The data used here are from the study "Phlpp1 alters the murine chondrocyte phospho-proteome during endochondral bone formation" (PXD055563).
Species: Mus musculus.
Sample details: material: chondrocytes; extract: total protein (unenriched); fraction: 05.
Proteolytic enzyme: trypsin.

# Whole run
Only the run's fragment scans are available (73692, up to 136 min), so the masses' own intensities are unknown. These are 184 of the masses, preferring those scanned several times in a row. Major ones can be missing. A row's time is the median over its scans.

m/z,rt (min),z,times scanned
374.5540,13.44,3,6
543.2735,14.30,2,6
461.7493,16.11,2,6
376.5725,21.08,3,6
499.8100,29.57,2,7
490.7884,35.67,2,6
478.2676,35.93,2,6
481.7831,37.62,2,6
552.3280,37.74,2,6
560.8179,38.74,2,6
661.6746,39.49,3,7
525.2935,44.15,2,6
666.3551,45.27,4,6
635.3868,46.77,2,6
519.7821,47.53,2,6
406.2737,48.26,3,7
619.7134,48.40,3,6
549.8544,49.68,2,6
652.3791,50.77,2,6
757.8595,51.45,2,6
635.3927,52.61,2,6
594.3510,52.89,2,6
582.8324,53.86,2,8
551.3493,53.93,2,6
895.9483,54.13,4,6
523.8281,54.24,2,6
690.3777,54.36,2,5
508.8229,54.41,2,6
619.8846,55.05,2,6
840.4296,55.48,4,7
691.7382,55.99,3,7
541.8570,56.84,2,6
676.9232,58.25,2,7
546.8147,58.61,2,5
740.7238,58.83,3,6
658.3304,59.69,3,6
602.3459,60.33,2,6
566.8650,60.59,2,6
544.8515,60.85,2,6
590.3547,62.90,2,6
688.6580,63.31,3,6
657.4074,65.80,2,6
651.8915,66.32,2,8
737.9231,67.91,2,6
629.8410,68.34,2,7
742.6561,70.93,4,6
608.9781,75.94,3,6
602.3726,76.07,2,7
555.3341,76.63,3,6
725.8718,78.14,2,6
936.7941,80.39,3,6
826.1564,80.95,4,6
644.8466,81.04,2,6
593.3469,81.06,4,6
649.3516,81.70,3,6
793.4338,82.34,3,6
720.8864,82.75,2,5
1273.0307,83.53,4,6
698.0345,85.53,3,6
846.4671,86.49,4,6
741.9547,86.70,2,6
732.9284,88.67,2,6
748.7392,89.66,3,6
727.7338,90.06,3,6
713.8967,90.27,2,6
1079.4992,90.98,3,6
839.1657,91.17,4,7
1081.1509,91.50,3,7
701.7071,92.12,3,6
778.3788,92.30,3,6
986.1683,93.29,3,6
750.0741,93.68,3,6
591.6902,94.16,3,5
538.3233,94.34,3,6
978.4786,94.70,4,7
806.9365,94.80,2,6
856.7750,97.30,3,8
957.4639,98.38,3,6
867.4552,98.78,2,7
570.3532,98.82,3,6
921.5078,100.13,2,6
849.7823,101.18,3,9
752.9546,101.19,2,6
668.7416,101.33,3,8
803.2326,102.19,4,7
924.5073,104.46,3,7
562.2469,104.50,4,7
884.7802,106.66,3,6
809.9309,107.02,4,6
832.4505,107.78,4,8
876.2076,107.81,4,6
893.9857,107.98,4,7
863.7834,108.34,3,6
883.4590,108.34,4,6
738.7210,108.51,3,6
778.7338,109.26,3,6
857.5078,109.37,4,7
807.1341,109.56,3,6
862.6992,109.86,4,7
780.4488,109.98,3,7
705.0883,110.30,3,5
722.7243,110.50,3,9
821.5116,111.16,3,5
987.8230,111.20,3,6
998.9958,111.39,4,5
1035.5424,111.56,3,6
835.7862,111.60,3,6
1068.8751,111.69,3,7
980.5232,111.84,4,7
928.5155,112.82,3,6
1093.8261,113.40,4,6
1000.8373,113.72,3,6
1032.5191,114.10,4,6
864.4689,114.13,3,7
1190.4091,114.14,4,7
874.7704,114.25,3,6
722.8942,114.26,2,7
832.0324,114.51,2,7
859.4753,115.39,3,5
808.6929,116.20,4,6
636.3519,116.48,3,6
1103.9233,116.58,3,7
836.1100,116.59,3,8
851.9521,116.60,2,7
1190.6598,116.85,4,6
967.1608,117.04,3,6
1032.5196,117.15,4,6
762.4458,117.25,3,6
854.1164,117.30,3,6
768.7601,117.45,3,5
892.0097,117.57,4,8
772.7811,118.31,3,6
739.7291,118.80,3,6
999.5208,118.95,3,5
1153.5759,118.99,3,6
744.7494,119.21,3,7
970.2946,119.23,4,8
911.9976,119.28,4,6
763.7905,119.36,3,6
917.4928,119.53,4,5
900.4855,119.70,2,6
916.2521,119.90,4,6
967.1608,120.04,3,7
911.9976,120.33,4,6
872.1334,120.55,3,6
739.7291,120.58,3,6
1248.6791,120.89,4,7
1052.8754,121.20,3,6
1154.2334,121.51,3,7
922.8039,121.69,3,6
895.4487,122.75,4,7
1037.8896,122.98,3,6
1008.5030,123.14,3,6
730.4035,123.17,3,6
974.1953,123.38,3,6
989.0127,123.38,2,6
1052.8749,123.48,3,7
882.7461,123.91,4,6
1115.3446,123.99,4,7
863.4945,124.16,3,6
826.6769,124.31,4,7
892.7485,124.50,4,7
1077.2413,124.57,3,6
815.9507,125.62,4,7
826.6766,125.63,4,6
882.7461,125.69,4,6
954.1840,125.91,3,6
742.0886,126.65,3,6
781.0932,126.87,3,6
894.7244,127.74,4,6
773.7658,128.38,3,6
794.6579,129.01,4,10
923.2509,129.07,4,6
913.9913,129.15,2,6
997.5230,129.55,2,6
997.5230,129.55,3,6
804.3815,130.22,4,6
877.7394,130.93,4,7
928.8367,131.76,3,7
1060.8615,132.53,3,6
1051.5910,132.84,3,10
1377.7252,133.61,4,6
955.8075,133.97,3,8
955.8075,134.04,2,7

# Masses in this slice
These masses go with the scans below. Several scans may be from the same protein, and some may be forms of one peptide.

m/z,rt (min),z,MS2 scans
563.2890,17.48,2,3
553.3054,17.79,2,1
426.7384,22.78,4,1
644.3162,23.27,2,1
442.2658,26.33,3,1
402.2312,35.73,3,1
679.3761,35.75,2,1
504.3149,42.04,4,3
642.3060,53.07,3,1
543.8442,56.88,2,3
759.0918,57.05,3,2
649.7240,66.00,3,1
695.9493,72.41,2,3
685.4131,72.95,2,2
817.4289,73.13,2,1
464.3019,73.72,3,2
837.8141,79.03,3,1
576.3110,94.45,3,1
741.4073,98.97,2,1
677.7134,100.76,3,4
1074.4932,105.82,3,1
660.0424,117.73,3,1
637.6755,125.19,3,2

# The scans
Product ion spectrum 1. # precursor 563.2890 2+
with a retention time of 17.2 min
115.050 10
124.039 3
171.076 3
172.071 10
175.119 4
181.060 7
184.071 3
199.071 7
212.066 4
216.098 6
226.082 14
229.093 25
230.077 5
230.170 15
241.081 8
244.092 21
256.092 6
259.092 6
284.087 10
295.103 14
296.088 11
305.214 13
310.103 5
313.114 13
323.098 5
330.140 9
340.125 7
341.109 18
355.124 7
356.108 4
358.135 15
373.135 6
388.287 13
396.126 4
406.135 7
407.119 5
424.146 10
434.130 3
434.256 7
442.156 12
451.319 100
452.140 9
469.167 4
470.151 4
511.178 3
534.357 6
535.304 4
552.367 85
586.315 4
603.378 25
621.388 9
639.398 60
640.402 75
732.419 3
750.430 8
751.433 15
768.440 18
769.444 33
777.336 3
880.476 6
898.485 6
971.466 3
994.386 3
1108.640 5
Peak annotations: 115.050 is b2, 172.071 is internal-GN, 212.066 is b3-NH3, 216.098 is internal-NE-CO, 226.082 is internal-NE-H2O, 229.093 is b3, 241.081 is internal-EE-H2O, 244.092 is internal-NE, 259.092 is internal-EE, 305.214 is cleaved tag, 330.140 is a4, 340.125 is b4-H2O, 341.109 is b4-NH3, 355.124 is internal-NEE-H2O, 358.135 is b4, 373.135 is internal-NEE, 451.319 is y1, 469.167 is b5-H2O, 470.151 is b5-NH3, 534.357 is y2-H2O, 552.367 is y2, 621.388 is y3-H2O, 639.398 is y3, 750.430 is y4-H2O, 768.440 is y4
Leading candidate: GGNEESTK[TMTpro], probability 99%

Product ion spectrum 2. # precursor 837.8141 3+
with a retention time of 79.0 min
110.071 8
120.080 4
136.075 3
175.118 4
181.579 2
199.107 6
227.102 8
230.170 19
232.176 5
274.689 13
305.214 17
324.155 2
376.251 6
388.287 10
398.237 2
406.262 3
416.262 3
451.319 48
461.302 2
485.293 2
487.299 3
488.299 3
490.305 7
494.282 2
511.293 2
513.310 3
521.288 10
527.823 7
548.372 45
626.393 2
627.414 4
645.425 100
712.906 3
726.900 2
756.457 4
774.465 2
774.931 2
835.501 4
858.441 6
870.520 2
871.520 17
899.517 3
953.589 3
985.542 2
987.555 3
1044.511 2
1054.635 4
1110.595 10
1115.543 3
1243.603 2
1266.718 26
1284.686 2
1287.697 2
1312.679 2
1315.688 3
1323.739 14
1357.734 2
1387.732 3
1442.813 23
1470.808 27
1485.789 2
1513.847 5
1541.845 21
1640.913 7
Peak annotations: 120.080 is imm F, 199.107 is internal-TP, 227.102 is internal-PE, 274.689 is y2++, 305.214 is cleaved tag, 324.155 is internal-PEP, 406.262 is b1, 451.319 is y1, 521.288 is b2, 527.823 is b4++, 548.372 is y2, 627.414 is y3-H2O, 645.425 is y3, 726.900 is b8-H2O++, 756.457 is y4-H2O, 774.465 is y4, 871.520 is y5, 953.589 is b3, 987.555 is y13-NH3++, 1054.635 is b4, 1266.718 is b6, 1323.739 is b7, 1442.813 is a8, 1470.808 is b8, 1513.847 is a9, 1541.845 is b9, 1640.913 is b10
Leading candidate: [TMTpro]-TDK[TMTpro]TPDGFAVPEPPK[TMTpro], probability 99%
Likely interfering peptide: [TMTpro]-AHIVFDFHQAADGIQEQQR, charge 3, m/z 838.77; its peaks: 175.118 is y1, 513.310 is b2, 626.393 is b3, 858.441 is y7, 1044.511 is y9, 1115.543 is y10, 1243.603 is y11

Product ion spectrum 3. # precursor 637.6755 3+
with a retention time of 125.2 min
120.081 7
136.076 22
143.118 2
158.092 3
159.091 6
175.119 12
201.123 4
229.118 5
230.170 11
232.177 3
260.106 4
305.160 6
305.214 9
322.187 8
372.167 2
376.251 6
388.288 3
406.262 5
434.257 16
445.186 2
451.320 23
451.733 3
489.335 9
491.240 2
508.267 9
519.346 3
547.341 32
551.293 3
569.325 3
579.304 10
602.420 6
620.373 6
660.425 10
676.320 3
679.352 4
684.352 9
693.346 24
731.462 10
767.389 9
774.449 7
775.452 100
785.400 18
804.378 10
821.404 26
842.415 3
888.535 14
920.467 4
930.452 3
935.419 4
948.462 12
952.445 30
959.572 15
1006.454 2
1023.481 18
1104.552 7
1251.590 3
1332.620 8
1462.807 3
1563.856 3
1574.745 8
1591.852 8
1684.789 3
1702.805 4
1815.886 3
Peak annotations: 120.081 is imm F, 158.092 is y1-NH3, 159.091 is imm W, 175.119 is y1, 201.123 is internal-LD-CO, 229.118 is internal-LD, 260.106 is internal-MQ, 305.160 is y2-NH3, 305.214 is cleaved tag, 322.187 is y2, 372.167 is internal-NAW, 406.262 is a1, 434.257 is b1, 445.186 is internal-AMQN, 491.240 is y3-NH3, 508.267 is y3, 519.346 is a2, 547.341 is b2, 579.304 is y4, 660.425 is b3, 676.320 is y5-NH3, 693.346 is y5, 775.452 is b4, 804.378 is y6-NH3, 821.404 is y6, 888.535 is b5, 935.419 is y7-NH3, 952.445 is y7, 959.572 is b6, 1006.454 is y8-NH3, 1023.481 is y8, 1251.590 is y10
Leading candidate: [TMTpro]-ELLDLAMQNAWFR, probability 99%

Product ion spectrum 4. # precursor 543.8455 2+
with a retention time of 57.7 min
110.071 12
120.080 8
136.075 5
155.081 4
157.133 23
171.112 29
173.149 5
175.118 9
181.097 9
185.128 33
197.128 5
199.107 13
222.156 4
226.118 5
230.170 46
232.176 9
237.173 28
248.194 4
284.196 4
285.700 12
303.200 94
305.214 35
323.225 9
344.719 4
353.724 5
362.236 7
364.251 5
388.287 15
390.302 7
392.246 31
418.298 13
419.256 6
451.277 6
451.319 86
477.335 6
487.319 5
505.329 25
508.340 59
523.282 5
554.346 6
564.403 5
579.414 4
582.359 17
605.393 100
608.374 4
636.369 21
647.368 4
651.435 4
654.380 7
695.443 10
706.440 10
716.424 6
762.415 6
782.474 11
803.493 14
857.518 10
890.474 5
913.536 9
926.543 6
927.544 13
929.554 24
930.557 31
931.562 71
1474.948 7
Peak annotations: 157.133 is a2, 185.128 is b2, 284.196 is b3, 305.214 is cleaved tag, 344.719 is y4-H2O++, 353.724 is y4++, 451.319 is y1, 508.340 is y2, 605.393 is y3, 608.374 is a7, 636.369 is b7, 706.440 is y4, 803.493 is y5
Leading candidate: ALVPTPGK[TMTpro], probability 99%

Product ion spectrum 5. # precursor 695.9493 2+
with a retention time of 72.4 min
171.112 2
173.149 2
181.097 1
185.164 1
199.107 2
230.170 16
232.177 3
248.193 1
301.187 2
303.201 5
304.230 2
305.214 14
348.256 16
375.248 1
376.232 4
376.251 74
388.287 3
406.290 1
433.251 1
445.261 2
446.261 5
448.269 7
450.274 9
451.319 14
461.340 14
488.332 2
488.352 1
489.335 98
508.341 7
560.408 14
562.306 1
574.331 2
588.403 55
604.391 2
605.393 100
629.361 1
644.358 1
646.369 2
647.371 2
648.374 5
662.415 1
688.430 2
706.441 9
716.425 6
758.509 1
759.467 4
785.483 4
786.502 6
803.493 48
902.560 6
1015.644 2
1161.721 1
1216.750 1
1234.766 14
Relative to scan 4, the neutral mass is about 304.21 Da heavier. Shared peaks include that scan's y1, y2, y3, y4 and y5. Moved by the same mass: that scan's b2 to 489.335, b3 to 588.403.
Peak annotations: 171.112 is internal-PT-CO, 181.097 is internal-PT-H2O, 199.107 is internal-PT, 305.214 is cleaved tag, 348.256 is a1, 376.251 is b1, 451.319 is y1, 461.340 is a2, 489.335 is b2, 508.341 is y2, 560.408 is a3, 588.403 is b3, 605.393 is y3, 688.430 is y4-H2O, 706.441 is y4, 758.509 is a5, 785.483 is y5-H2O, 786.502 is b5, 803.493 is y5, 902.560 is y6, 1015.644 is y7
Leading candidate: [TMTpro]-ALVPTPGK[TMTpro], probability 99%

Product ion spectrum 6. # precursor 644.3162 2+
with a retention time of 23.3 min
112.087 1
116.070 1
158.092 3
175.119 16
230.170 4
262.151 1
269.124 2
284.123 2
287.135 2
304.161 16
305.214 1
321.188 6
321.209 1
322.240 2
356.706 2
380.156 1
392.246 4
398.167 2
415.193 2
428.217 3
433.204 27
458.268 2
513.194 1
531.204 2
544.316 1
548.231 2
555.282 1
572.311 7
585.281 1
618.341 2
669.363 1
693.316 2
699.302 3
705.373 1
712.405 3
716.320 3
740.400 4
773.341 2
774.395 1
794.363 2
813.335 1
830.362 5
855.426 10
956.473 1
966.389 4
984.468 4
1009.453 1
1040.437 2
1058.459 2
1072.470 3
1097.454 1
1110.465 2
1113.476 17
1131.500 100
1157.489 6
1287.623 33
Peak annotations: 112.087 is imm R-NH3, 158.092 is y1-NH3, 175.119 is y1, 284.123 is internal-PAD, 287.135 is y2-NH3, 304.161 is y2, 305.214 is cleaved tag, 415.193 is y3-H2O, 428.217 is b6++, 433.204 is y3, 458.268 is b1, 531.204 is y4-NH3, 544.316 is a3, 548.231 is y4, 572.311 is b3, 669.363 is b4, 712.405 is a5, 716.320 is y6, 740.400 is b5, 773.341 is y7, 813.335 is y8-NH3, 830.362 is y8, 855.426 is b6, 956.473 is a7, 984.468 is b7, 1287.623 is prec
Leading candidate: [TMTpro]-H[Oxidation]GGPADEER, probability 90%

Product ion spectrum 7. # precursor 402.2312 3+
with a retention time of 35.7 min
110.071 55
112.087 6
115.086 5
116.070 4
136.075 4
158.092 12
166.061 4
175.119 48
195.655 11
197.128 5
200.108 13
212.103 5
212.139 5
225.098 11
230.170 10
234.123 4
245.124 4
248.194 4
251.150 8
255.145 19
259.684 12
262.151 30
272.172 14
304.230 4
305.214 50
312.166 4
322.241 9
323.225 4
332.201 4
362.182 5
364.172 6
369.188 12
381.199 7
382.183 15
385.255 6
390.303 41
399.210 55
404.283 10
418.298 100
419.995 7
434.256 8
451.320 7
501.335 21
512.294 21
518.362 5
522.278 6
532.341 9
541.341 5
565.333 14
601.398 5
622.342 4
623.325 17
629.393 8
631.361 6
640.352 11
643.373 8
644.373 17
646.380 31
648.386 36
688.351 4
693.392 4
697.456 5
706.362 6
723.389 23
Peak annotations: 110.071 is imm H, 112.087 is imm R-NH3, 158.092 is y1-NH3, 175.119 is y1, 200.108 is y3++, 225.098 is internal-HS, 245.124 is y2-NH3, 251.150 is internal-IH, 262.151 is y2, 305.214 is cleaved tag, 312.166 is y5-NH3++, 381.199 is y3-H2O, 382.183 is y3-NH3, 390.303 is a1, 399.210 is y3, 418.298 is b1, 501.335 is b2-CH4SO, 512.294 is y4, 565.333 is b2, 622.342 is y5-H2O, 623.325 is y5-NH3, 629.393 is b3-CH4SO, 640.352 is y5, 693.392 is b3, 723.389 is y6-CH4SO
Leading candidate: [TMTpro]-IM[Oxidation]QIHSR, probability 99%

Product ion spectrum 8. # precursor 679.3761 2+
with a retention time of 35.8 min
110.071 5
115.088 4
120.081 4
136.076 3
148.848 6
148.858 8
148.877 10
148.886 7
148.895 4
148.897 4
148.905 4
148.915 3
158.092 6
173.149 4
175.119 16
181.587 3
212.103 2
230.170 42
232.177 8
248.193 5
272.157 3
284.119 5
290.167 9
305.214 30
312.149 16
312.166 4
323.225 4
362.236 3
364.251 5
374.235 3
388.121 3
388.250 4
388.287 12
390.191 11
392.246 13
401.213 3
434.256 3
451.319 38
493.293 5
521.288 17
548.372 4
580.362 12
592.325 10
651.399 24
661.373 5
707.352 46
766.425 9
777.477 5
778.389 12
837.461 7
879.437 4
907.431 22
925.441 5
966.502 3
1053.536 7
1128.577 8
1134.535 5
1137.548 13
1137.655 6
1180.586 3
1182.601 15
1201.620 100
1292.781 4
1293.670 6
Peak annotations: 305.214 is cleaved tag, 364.251 is a1, 392.246 is b1, 451.319 is y1, 493.293 is a2, 521.288 is b2, 580.362 is y2, 592.325 is b3, 651.399 is y3, 707.352 is b4, 766.425 is y4, 778.389 is b5, 837.461 is y5, 879.437 is a6, 907.431 is b6, 966.502 is y6
Leading candidate: [TMTpro]-SEADAEK[TMTpro], probability 99%

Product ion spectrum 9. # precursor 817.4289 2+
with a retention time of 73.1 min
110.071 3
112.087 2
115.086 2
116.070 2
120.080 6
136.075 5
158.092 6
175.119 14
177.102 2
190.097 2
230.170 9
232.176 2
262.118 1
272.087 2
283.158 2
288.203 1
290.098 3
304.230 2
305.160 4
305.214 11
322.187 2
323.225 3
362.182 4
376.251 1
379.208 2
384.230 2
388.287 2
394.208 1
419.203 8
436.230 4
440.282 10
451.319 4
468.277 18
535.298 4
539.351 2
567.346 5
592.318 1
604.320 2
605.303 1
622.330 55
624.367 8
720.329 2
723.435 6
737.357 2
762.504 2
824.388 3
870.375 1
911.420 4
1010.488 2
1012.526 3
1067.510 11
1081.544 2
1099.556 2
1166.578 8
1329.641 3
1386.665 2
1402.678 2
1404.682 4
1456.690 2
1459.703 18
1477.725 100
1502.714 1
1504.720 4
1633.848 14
Peak annotations: 112.087 is imm R-NH3, 120.080 is imm F, 136.075 is imm Y, 158.092 is y1-NH3, 175.119 is y1, 262.118 is internal-GGF, 272.087 is internal-SSD-H2O, 290.098 is internal-SSD, 305.160 is y2-NH3, 305.214 is cleaved tag, 322.187 is y2, 362.182 is y3-NH3, 379.208 is y3, 419.203 is y4-NH3, 436.230 is y4, 440.282 is a1, 468.277 is b1, 535.298 is y5, 539.351 is a2, 567.346 is b2, 604.320 is y6-H2O, 605.303 is y6-NH3, 622.330 is y6, 624.367 is b3, 720.329 is y7-NH3, 723.435 is b4, 737.357 is y7, 824.388 is y8, 911.420 is y9, 1010.488 is y10, 1012.526 is b7, 1067.510 is y11, 1081.544 is b8-H2O, 1099.556 is b8, 1166.578 is y12, 1633.848 is prec
Leading candidate: [TMTpro]-YVGVSSDSVGGFR, probability 99%

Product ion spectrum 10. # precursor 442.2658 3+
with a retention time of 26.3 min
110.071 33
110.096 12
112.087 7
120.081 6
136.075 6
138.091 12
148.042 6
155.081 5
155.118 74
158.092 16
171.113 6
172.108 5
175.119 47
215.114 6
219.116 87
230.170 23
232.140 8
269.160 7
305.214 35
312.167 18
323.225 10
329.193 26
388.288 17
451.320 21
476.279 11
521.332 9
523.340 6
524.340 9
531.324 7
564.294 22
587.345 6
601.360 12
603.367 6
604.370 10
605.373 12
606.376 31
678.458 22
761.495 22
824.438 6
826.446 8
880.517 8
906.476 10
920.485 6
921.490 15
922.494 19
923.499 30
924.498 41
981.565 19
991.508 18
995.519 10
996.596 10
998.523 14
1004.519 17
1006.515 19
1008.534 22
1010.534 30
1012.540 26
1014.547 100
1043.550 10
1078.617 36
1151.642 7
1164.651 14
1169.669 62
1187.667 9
Peak annotations: 112.087 is imm R-NH3, 158.092 is y1-NH3, 175.119 is y1, 215.114 is y2-NH3, 232.140 is y2, 305.214 is cleaved tag, 312.167 is y3-NH3, 329.193 is y3, 564.294 is b3, 761.495 is y4, 996.596 is b4
Leading candidate: [TMTpro]-SGDK[TMTpro]PGR, probability 90%

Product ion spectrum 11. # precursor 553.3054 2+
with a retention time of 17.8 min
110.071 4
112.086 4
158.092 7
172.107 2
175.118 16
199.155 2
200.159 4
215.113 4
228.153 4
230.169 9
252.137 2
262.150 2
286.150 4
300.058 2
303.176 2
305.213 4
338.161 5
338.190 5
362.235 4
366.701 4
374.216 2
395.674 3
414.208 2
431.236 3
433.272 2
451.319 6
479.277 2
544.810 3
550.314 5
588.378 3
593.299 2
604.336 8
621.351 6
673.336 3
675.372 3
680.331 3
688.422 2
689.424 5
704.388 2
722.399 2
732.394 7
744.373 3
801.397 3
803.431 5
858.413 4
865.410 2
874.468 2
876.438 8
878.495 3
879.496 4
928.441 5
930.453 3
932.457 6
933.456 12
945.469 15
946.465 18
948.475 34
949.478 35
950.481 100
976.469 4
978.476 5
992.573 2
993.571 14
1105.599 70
Peak annotations: 112.086 is imm R-NH3, 158.092 is y1-NH3, 175.118 is y1, 215.113 is y2-NH3, 286.150 is y3-NH3, 303.176 is y3, 305.213 is cleaved tag, 362.235 is b1, 374.216 is y4, 414.208 is y5-NH3, 431.236 is y5, 433.272 is b2, 604.336 is b5, 673.336 is y9, 675.372 is b6, 732.394 is b7, 744.373 is y10, 803.431 is b8, 874.468 is b9, 1105.599 is prec
Leading candidate: [TMTpro]-GAGGGAGAAGR, probability 90%

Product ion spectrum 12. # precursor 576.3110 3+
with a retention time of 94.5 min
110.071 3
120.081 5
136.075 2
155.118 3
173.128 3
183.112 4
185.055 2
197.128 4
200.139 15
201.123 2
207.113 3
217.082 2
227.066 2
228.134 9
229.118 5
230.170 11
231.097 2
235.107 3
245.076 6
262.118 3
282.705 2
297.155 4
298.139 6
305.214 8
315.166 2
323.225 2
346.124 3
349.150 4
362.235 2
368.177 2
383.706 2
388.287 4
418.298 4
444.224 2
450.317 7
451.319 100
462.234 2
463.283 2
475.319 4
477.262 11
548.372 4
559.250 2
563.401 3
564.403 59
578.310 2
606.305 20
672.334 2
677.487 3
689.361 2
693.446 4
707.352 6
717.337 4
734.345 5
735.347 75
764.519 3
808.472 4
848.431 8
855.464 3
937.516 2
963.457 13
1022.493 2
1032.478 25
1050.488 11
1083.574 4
Peak annotations: 120.081 is imm F, 173.128 is internal-LS-CO, 183.112 is internal-LS-H2O, 200.139 is a2, 201.123 is internal-LS, 207.113 is internal-SF-CO, 217.082 is internal-ED-CO, 227.066 is internal-ED-H2O, 228.134 is b2, 231.097 is internal-TE, 235.107 is internal-SF, 245.076 is internal-ED, 262.118 is internal-FN, 282.705 is y2++, 297.155 is b3-H2O, 298.139 is b3-NH3, 305.214 is cleaved tag, 315.166 is b3, 346.124 is internal-TED, 349.150 is internal-SFN, 444.224 is b4-H2O, 451.319 is y1, 462.234 is b4, 559.250 is b5-NH3, 564.403 is y2, 672.334 is b6-NH3, 689.361 is b6, 693.446 is y3, 808.472 is y4, 937.516 is y5
Leading candidate: NLSFNITEDELK[TMTpro], probability 99%

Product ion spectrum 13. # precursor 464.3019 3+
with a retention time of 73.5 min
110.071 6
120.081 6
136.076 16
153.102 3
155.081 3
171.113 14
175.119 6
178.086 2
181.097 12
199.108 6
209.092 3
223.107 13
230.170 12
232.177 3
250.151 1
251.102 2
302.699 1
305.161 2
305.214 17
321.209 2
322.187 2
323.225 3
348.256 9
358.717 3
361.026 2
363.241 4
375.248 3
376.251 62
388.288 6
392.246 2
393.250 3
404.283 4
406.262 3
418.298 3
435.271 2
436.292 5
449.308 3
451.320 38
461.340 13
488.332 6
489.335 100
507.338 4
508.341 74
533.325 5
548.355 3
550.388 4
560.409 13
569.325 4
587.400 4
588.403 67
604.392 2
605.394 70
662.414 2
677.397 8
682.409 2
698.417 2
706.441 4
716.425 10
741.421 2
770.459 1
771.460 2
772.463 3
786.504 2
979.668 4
The same neutral mass as scan 5, in a different charge state. Recurring here: that scan's b1, b2, b3, b5, y1, y2, y3 and y4.
Peak annotations: 155.081 is internal-PG, 171.113 is internal-PT-CO, 181.097 is internal-PT-H2O, 199.108 is internal-PT, 305.214 is cleaved tag, 348.256 is a1, 376.251 is b1, 393.250 is y5-H2O++, 451.320 is y1, 461.340 is a2, 489.335 is b2, 508.341 is y2, 560.409 is a3, 588.403 is b3, 605.394 is y3, 706.441 is y4, 786.504 is b5
Leading candidate: [TMTpro]-ALVPTPGK[TMTpro], probability 99%

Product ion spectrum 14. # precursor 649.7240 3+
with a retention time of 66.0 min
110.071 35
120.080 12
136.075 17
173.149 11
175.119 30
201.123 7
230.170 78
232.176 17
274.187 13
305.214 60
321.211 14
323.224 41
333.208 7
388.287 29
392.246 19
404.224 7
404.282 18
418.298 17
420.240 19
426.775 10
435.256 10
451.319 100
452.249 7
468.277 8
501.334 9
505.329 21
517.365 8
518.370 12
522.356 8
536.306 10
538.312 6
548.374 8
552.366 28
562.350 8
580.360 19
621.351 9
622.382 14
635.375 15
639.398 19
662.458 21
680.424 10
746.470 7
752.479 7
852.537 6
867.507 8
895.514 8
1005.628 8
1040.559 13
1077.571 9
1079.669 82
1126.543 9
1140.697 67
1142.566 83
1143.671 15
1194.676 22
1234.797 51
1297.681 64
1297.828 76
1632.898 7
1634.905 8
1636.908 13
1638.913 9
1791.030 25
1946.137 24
Peak annotations: 305.214 is cleaved tag, 426.775 is b2++, 451.319 is y1, 552.366 is y2, 639.398 is y3, 752.479 is y4, 852.537 is b2, 867.507 is y5
Leading candidate: [TMTpro]-K[TMTpro]DLDDISTK[TMTpro], probability 85%

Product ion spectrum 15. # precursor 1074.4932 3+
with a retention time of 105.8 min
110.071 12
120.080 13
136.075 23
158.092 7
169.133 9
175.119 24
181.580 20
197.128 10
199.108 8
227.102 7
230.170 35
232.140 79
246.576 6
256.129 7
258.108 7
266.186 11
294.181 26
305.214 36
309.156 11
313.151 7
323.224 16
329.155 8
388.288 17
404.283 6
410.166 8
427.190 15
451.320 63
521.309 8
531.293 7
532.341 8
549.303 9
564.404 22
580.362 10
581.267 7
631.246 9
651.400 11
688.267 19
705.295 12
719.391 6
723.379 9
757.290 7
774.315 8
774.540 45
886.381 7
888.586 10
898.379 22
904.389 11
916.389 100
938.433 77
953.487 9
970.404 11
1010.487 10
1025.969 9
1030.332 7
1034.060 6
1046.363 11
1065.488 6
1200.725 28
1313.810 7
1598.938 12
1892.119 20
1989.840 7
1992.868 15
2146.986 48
Peak annotations: nothing assigned
Leading candidate: no reliable match

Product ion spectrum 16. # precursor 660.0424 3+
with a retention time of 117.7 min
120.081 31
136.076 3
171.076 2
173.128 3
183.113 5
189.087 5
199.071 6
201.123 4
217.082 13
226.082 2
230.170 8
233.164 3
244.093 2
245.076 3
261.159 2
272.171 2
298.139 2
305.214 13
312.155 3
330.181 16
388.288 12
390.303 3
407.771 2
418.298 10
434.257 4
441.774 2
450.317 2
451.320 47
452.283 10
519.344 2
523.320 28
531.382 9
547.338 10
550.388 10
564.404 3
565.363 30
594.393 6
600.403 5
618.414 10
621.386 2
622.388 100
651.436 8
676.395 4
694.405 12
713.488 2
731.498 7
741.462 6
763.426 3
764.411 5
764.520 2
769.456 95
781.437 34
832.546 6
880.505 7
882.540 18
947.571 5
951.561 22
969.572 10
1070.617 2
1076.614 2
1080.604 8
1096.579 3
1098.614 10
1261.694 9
Peak annotations: 120.081 is imm F, 173.128 is internal-LS-CO, 183.113 is internal-LS-H2O, 189.087 is internal-SE-CO, 199.071 is internal-SE-H2O, 201.123 is internal-LS, 217.082 is internal-SE, 226.082 is internal-EN-H2O, 233.164 is internal-FL-CO, 244.093 is internal-EN, 261.159 is internal-FL, 305.214 is cleaved tag, 451.320 is y1, 452.283 is b1, 523.320 is b2, 565.363 is y2, 594.393 is a3, 622.388 is b3, 676.395 is y3-H2O, 694.405 is y3, 741.462 is a4, 763.426 is y4-H2O, 764.411 is y4-NH3, 769.456 is b4, 781.437 is y4, 880.505 is y5, 882.540 is b5, 951.561 is b6-H2O, 969.572 is b6, 1070.617 is a7, 1080.604 is b7-H2O, 1096.579 is y7, 1098.614 is b7
Leading candidate: [TMTpro]-FAVFLSEVSENK[TMTpro], probability 99%

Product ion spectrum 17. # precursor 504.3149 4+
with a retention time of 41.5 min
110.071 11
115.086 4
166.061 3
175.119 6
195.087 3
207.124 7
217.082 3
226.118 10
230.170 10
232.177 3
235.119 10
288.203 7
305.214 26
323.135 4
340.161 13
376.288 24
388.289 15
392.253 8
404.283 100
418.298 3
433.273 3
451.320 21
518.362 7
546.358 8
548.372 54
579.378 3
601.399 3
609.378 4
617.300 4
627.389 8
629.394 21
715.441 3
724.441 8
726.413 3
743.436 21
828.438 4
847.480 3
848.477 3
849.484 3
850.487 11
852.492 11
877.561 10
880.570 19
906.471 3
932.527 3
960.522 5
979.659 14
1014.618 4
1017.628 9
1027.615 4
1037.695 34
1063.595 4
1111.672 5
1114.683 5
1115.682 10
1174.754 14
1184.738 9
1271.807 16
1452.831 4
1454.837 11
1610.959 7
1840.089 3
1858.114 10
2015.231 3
Peak annotations: 110.071 is imm H, 195.087 is internal-HG, 207.124 is internal-PH-CO, 226.118 is internal-PQ, 235.119 is internal-PH, 305.214 is cleaved tag, 340.161 is internal-PQN, 376.288 is a1, 392.253 is y5+++, 404.283 is b1, 451.320 is y1, 548.372 is y2, 601.399 is a3, 627.389 is internal-HGK[TMTpro], 629.394 is b3, 715.441 is a4, 724.441 is internal-PHGK[TMTpro], 726.413 is b4-NH3, 743.436 is b4, 960.522 is b6-NH3, 1037.695 is y4, 1174.754 is y5, 1271.807 is y6, 1610.959 is y9
Leading candidate: [TMTpro]-VPQNPHGK[TMTpro]PK[TMTpro], probability 99%

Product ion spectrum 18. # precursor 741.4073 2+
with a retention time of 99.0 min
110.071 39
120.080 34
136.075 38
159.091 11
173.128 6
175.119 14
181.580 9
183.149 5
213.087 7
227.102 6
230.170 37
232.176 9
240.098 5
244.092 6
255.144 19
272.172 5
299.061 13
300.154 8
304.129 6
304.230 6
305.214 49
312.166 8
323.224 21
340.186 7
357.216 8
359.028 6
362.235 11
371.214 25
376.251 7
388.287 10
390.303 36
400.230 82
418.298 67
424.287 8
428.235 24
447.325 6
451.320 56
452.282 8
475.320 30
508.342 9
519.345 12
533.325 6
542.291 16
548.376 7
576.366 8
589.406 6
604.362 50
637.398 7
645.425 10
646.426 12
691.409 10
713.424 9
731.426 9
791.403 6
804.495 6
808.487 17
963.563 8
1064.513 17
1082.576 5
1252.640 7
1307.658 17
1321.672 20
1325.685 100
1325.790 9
Peak annotations: 136.075 is imm Y, 159.091 is imm W, 175.119 is y1, 244.092 is internal-DAG, 255.144 is y2-NH3, 272.172 is y2, 305.214 is cleaved tag, 312.166 is y3-NH3, 390.303 is a1, 400.230 is y4, 418.298 is b1, 691.409 is b3, 791.403 is y7, 804.495 is b4, 1064.513 is y9, 1082.576 is b6
Leading candidate: [TMTpro]-IWSLYDAGPR, probability 99%

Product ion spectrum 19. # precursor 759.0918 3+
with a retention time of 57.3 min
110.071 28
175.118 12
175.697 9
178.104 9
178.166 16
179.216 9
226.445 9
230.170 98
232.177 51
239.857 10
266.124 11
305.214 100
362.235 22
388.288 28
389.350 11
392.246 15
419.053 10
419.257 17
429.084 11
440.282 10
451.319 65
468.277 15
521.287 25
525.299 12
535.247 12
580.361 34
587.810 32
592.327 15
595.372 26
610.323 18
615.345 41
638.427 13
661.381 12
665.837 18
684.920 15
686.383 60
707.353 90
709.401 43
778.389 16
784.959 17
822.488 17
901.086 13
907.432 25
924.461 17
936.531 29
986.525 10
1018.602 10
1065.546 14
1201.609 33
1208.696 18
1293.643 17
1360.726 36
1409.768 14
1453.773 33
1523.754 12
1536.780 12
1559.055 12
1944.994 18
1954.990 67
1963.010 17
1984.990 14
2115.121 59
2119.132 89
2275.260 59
Relative to scan 8, the neutral mass is about 917.52 Da heavier. The peaks in common include scan 8's b1, b2, b3, b4, b5, b6, y1 and y2.
Peak annotations: 305.214 is cleaved tag, 392.246 is b1, 451.319 is y1, 521.287 is b2, 580.361 is y2, 592.327 is b3, 684.920 is y6++, 707.353 is b4, 709.401 is y3, 778.389 is b5, 784.959 is y8++, 822.488 is y4, 907.432 is b6, 936.531 is y5, 1453.773 is b8, 2275.260 is prec
Leading candidate: [TMTpro]-SEADAEK[TMTpro]NLEEK[TMTpro], probability 99%

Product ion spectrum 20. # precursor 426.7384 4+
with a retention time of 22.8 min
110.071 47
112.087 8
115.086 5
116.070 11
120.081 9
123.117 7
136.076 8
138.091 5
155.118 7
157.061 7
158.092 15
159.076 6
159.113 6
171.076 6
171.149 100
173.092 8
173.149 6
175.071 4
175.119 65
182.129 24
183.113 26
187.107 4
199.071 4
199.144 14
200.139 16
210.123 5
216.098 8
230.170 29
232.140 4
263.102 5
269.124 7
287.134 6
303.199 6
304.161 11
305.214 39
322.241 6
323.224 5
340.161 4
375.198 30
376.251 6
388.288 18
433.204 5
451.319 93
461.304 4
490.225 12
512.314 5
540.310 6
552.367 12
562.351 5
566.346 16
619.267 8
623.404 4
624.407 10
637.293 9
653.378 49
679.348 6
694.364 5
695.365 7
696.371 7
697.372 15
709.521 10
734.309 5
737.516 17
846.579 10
Relative to scan 6, the neutral mass is about 416.31 Da heavier. Shared peaks include that scan's y1, y2 and y3.
Peak annotations: 110.071 is imm H, 112.087 is imm R-NH3, 158.092 is y1-NH3, 175.119 is y1, 287.134 is y2-NH3, 304.161 is y2, 305.214 is cleaved tag, 433.204 is y3, 619.267 is y5, 709.521 is a1, 737.516 is b1, 846.579 is a2
Leading candidate: [TMTpro]-K[TMTpro]HGGPADEER, probability 99%

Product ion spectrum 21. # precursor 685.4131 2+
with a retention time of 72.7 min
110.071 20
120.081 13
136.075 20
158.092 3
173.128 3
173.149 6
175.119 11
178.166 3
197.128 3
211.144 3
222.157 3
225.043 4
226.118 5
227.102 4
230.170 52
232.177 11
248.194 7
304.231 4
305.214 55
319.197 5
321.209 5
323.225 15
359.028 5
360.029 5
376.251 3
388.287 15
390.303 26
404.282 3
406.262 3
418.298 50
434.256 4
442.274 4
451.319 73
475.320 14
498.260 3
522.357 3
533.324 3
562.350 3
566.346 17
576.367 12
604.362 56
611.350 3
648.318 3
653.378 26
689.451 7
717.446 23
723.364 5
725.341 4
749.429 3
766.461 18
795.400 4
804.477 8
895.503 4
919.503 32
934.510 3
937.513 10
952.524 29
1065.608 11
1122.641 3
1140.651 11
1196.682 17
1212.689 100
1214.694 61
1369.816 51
Peak annotations: 305.214 is cleaved tag, 390.303 is a1, 418.298 is b1, 451.319 is y1, 475.320 is b2, 566.346 is y2, 576.367 is a3, 604.362 is b3, 653.378 is y3, 689.451 is a4, 717.446 is b4, 749.429 is y4-NH3, 766.461 is y4, 804.477 is b5, 895.503 is y5, 919.503 is b6, 934.510 is y6-H2O, 952.524 is y6, 1369.816 is prec
Leading candidate: [TMTpro]-LGELSDK[TMTpro], probability 99%

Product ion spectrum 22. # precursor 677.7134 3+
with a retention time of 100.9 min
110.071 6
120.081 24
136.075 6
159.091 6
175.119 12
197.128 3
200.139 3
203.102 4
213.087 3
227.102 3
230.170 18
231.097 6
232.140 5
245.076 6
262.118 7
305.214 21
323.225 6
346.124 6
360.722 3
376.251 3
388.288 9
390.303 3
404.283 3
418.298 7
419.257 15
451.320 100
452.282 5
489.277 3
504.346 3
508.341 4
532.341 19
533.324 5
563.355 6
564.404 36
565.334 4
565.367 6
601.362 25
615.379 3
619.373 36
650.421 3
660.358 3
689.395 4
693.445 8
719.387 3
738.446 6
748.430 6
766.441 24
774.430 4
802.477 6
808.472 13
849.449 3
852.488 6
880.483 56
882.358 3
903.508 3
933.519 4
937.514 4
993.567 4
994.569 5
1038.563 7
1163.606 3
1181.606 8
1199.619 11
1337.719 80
Compared with scan 12, this peptide measures about 304.21 Da heavier. The peaks in common include scan 12's y1, y2, y3, y4 and y5. Shifted by that mass: scan 12's b2 to 532.341, b3 to 619.373, b4 to 766.441, b6 to 993.567.
Peak annotations: 120.081 is imm F, 203.102 is internal-TE-CO, 213.087 is internal-TE-H2O, 231.097 is internal-TE, 245.076 is internal-ED, 262.118 is internal-FN, 305.214 is cleaved tag, 346.124 is internal-TED, 419.257 is b1, 451.320 is y1, 504.346 is a2, 532.341 is b2, 564.404 is y2, 601.362 is b3-H2O, 619.373 is b3, 693.445 is y3, 738.446 is a4, 748.430 is b4-H2O, 766.441 is b4, 808.472 is y4, 852.488 is a5, 880.483 is b5, 937.514 is y5, 993.567 is b6, 1038.563 is y6
Leading candidate: [TMTpro]-NLSFNITEDELK[TMTpro], probability 99%

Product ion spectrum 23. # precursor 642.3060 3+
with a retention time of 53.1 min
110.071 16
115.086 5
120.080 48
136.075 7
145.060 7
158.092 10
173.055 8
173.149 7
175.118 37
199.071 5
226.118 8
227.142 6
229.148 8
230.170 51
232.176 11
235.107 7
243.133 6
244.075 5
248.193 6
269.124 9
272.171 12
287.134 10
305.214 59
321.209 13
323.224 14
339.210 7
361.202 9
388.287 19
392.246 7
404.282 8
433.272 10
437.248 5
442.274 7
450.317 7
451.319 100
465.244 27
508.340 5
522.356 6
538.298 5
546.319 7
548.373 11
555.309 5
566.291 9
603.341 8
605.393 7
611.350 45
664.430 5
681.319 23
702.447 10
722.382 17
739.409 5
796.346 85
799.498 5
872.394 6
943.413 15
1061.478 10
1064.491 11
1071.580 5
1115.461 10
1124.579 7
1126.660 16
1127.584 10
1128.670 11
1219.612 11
Peak annotations: 120.080 is imm F, 145.060 is internal-N[Deamidated]G-CO, 173.055 is internal-N[Deamidated]G, 305.214 is cleaved tag, 437.248 is a1, 451.319 is y1, 465.244 is b1, 538.298 is a2, 566.291 is b2, 611.350 is y2, 681.319 is b3, 722.382 is y3-NH3, 739.409 is y3, 796.346 is b4, 943.413 is b5, 1115.461 is b7
Leading candidate: [TMTpro]-C[Carbamidomethyl]TDDFN[Deamidated]GAQC[Carbamidomethyl]K[TMTpro], probability 95%

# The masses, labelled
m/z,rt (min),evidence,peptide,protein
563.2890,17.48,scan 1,GGNEESTK[TMTpro],Sod1
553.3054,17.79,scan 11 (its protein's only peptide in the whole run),[TMTpro]-GAGGGAGAAGR,Prmt9 (rests on one peptide)
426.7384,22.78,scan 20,[TMTpro]-K[TMTpro]HGGPADEER,Sod1
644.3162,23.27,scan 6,[TMTpro]-H[Oxidation]GGPADEER,Sod1
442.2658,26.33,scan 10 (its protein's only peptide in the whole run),[TMTpro]-SGDK[TMTpro]PGR,Crtc3 (rests on one peptide)
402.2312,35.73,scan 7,[TMTpro]-IM[Oxidation]QIHSR,Psmc3
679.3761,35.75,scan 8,[TMTpro]-SEADAEK[TMTpro],Ncl
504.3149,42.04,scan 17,[TMTpro]-VPQNPHGK[TMTpro]PK[TMTpro],Ncl
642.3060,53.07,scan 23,[TMTpro]-C[Carbamidomethyl]TDDFN[Deamidated]GAQC[Carbamidomethyl]K[TMTpro],Psmc3
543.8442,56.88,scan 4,ALVPTPGK[TMTpro],Ncl
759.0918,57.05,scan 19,[TMTpro]-SEADAEK[TMTpro]NLEEK[TMTpro],Ncl
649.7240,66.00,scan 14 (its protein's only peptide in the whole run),[TMTpro]-K[TMTpro]DLDDISTK[TMTpro],Fibp (rests on one peptide)
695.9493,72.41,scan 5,[TMTpro]-ALVPTPGK[TMTpro],Ncl
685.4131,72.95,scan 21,[TMTpro]-LGELSDK[TMTpro],Clint1
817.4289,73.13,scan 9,[TMTpro]-YVGVSSDSVGGFR,Clint1
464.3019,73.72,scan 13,[TMTpro]-ALVPTPGK[TMTpro],Ncl
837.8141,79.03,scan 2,[TMTpro]-TDK[TMTpro]TPDGFAVPEPPK[TMTpro],Ddx42
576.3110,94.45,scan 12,NLSFNITEDELK[TMTpro],Ncl
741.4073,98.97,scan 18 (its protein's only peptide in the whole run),[TMTpro]-IWSLYDAGPR,Spg21 (rests on one peptide)
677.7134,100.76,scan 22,[TMTpro]-NLSFNITEDELK[TMTpro],Ncl
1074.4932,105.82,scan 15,unknown,-
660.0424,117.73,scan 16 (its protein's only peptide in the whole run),[TMTpro]-FAVFLSEVSENK[TMTpro],Lrrc8a (or a close relative) (rests on one peptide)
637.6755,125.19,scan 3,[TMTpro]-ELLDLAMQNAWFR,Ddx42

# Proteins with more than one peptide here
- Scans 1, 6 and 20: 3 peptides of Superoxide dismutase [Cu-Zn] (Sod1, P08228). These scans cover residues 71-80 and 130-137 of its 154 residues.
- Scans 2 and 3: 2 peptides of ATP-dependent RNA helicase DDX42 (Ddx42, Q810A7). These scans cover residues 627-639 and 907-921 of its 929 residues.
- Scans 4, 5, 8, 12, 13, 17, 19 and 22: 5 peptides of Nucleolin (Ncl, P09405). These scans cover residues 117-124, 401-412, 440-451 and 515-524 of its 707 residues.
- Scans 7 and 23: 2 peptides of 26S proteasome regulatory subunit 6A (Psmc3, O88685). These scans cover residues 368-374 and 390-400 of its 442 residues.
- Scans 9 and 21: 2 peptides of Clathrin interactor 1 (Clint1, Q99KN9). These scans cover residues 167-179 and 209-215 of its 631 residues.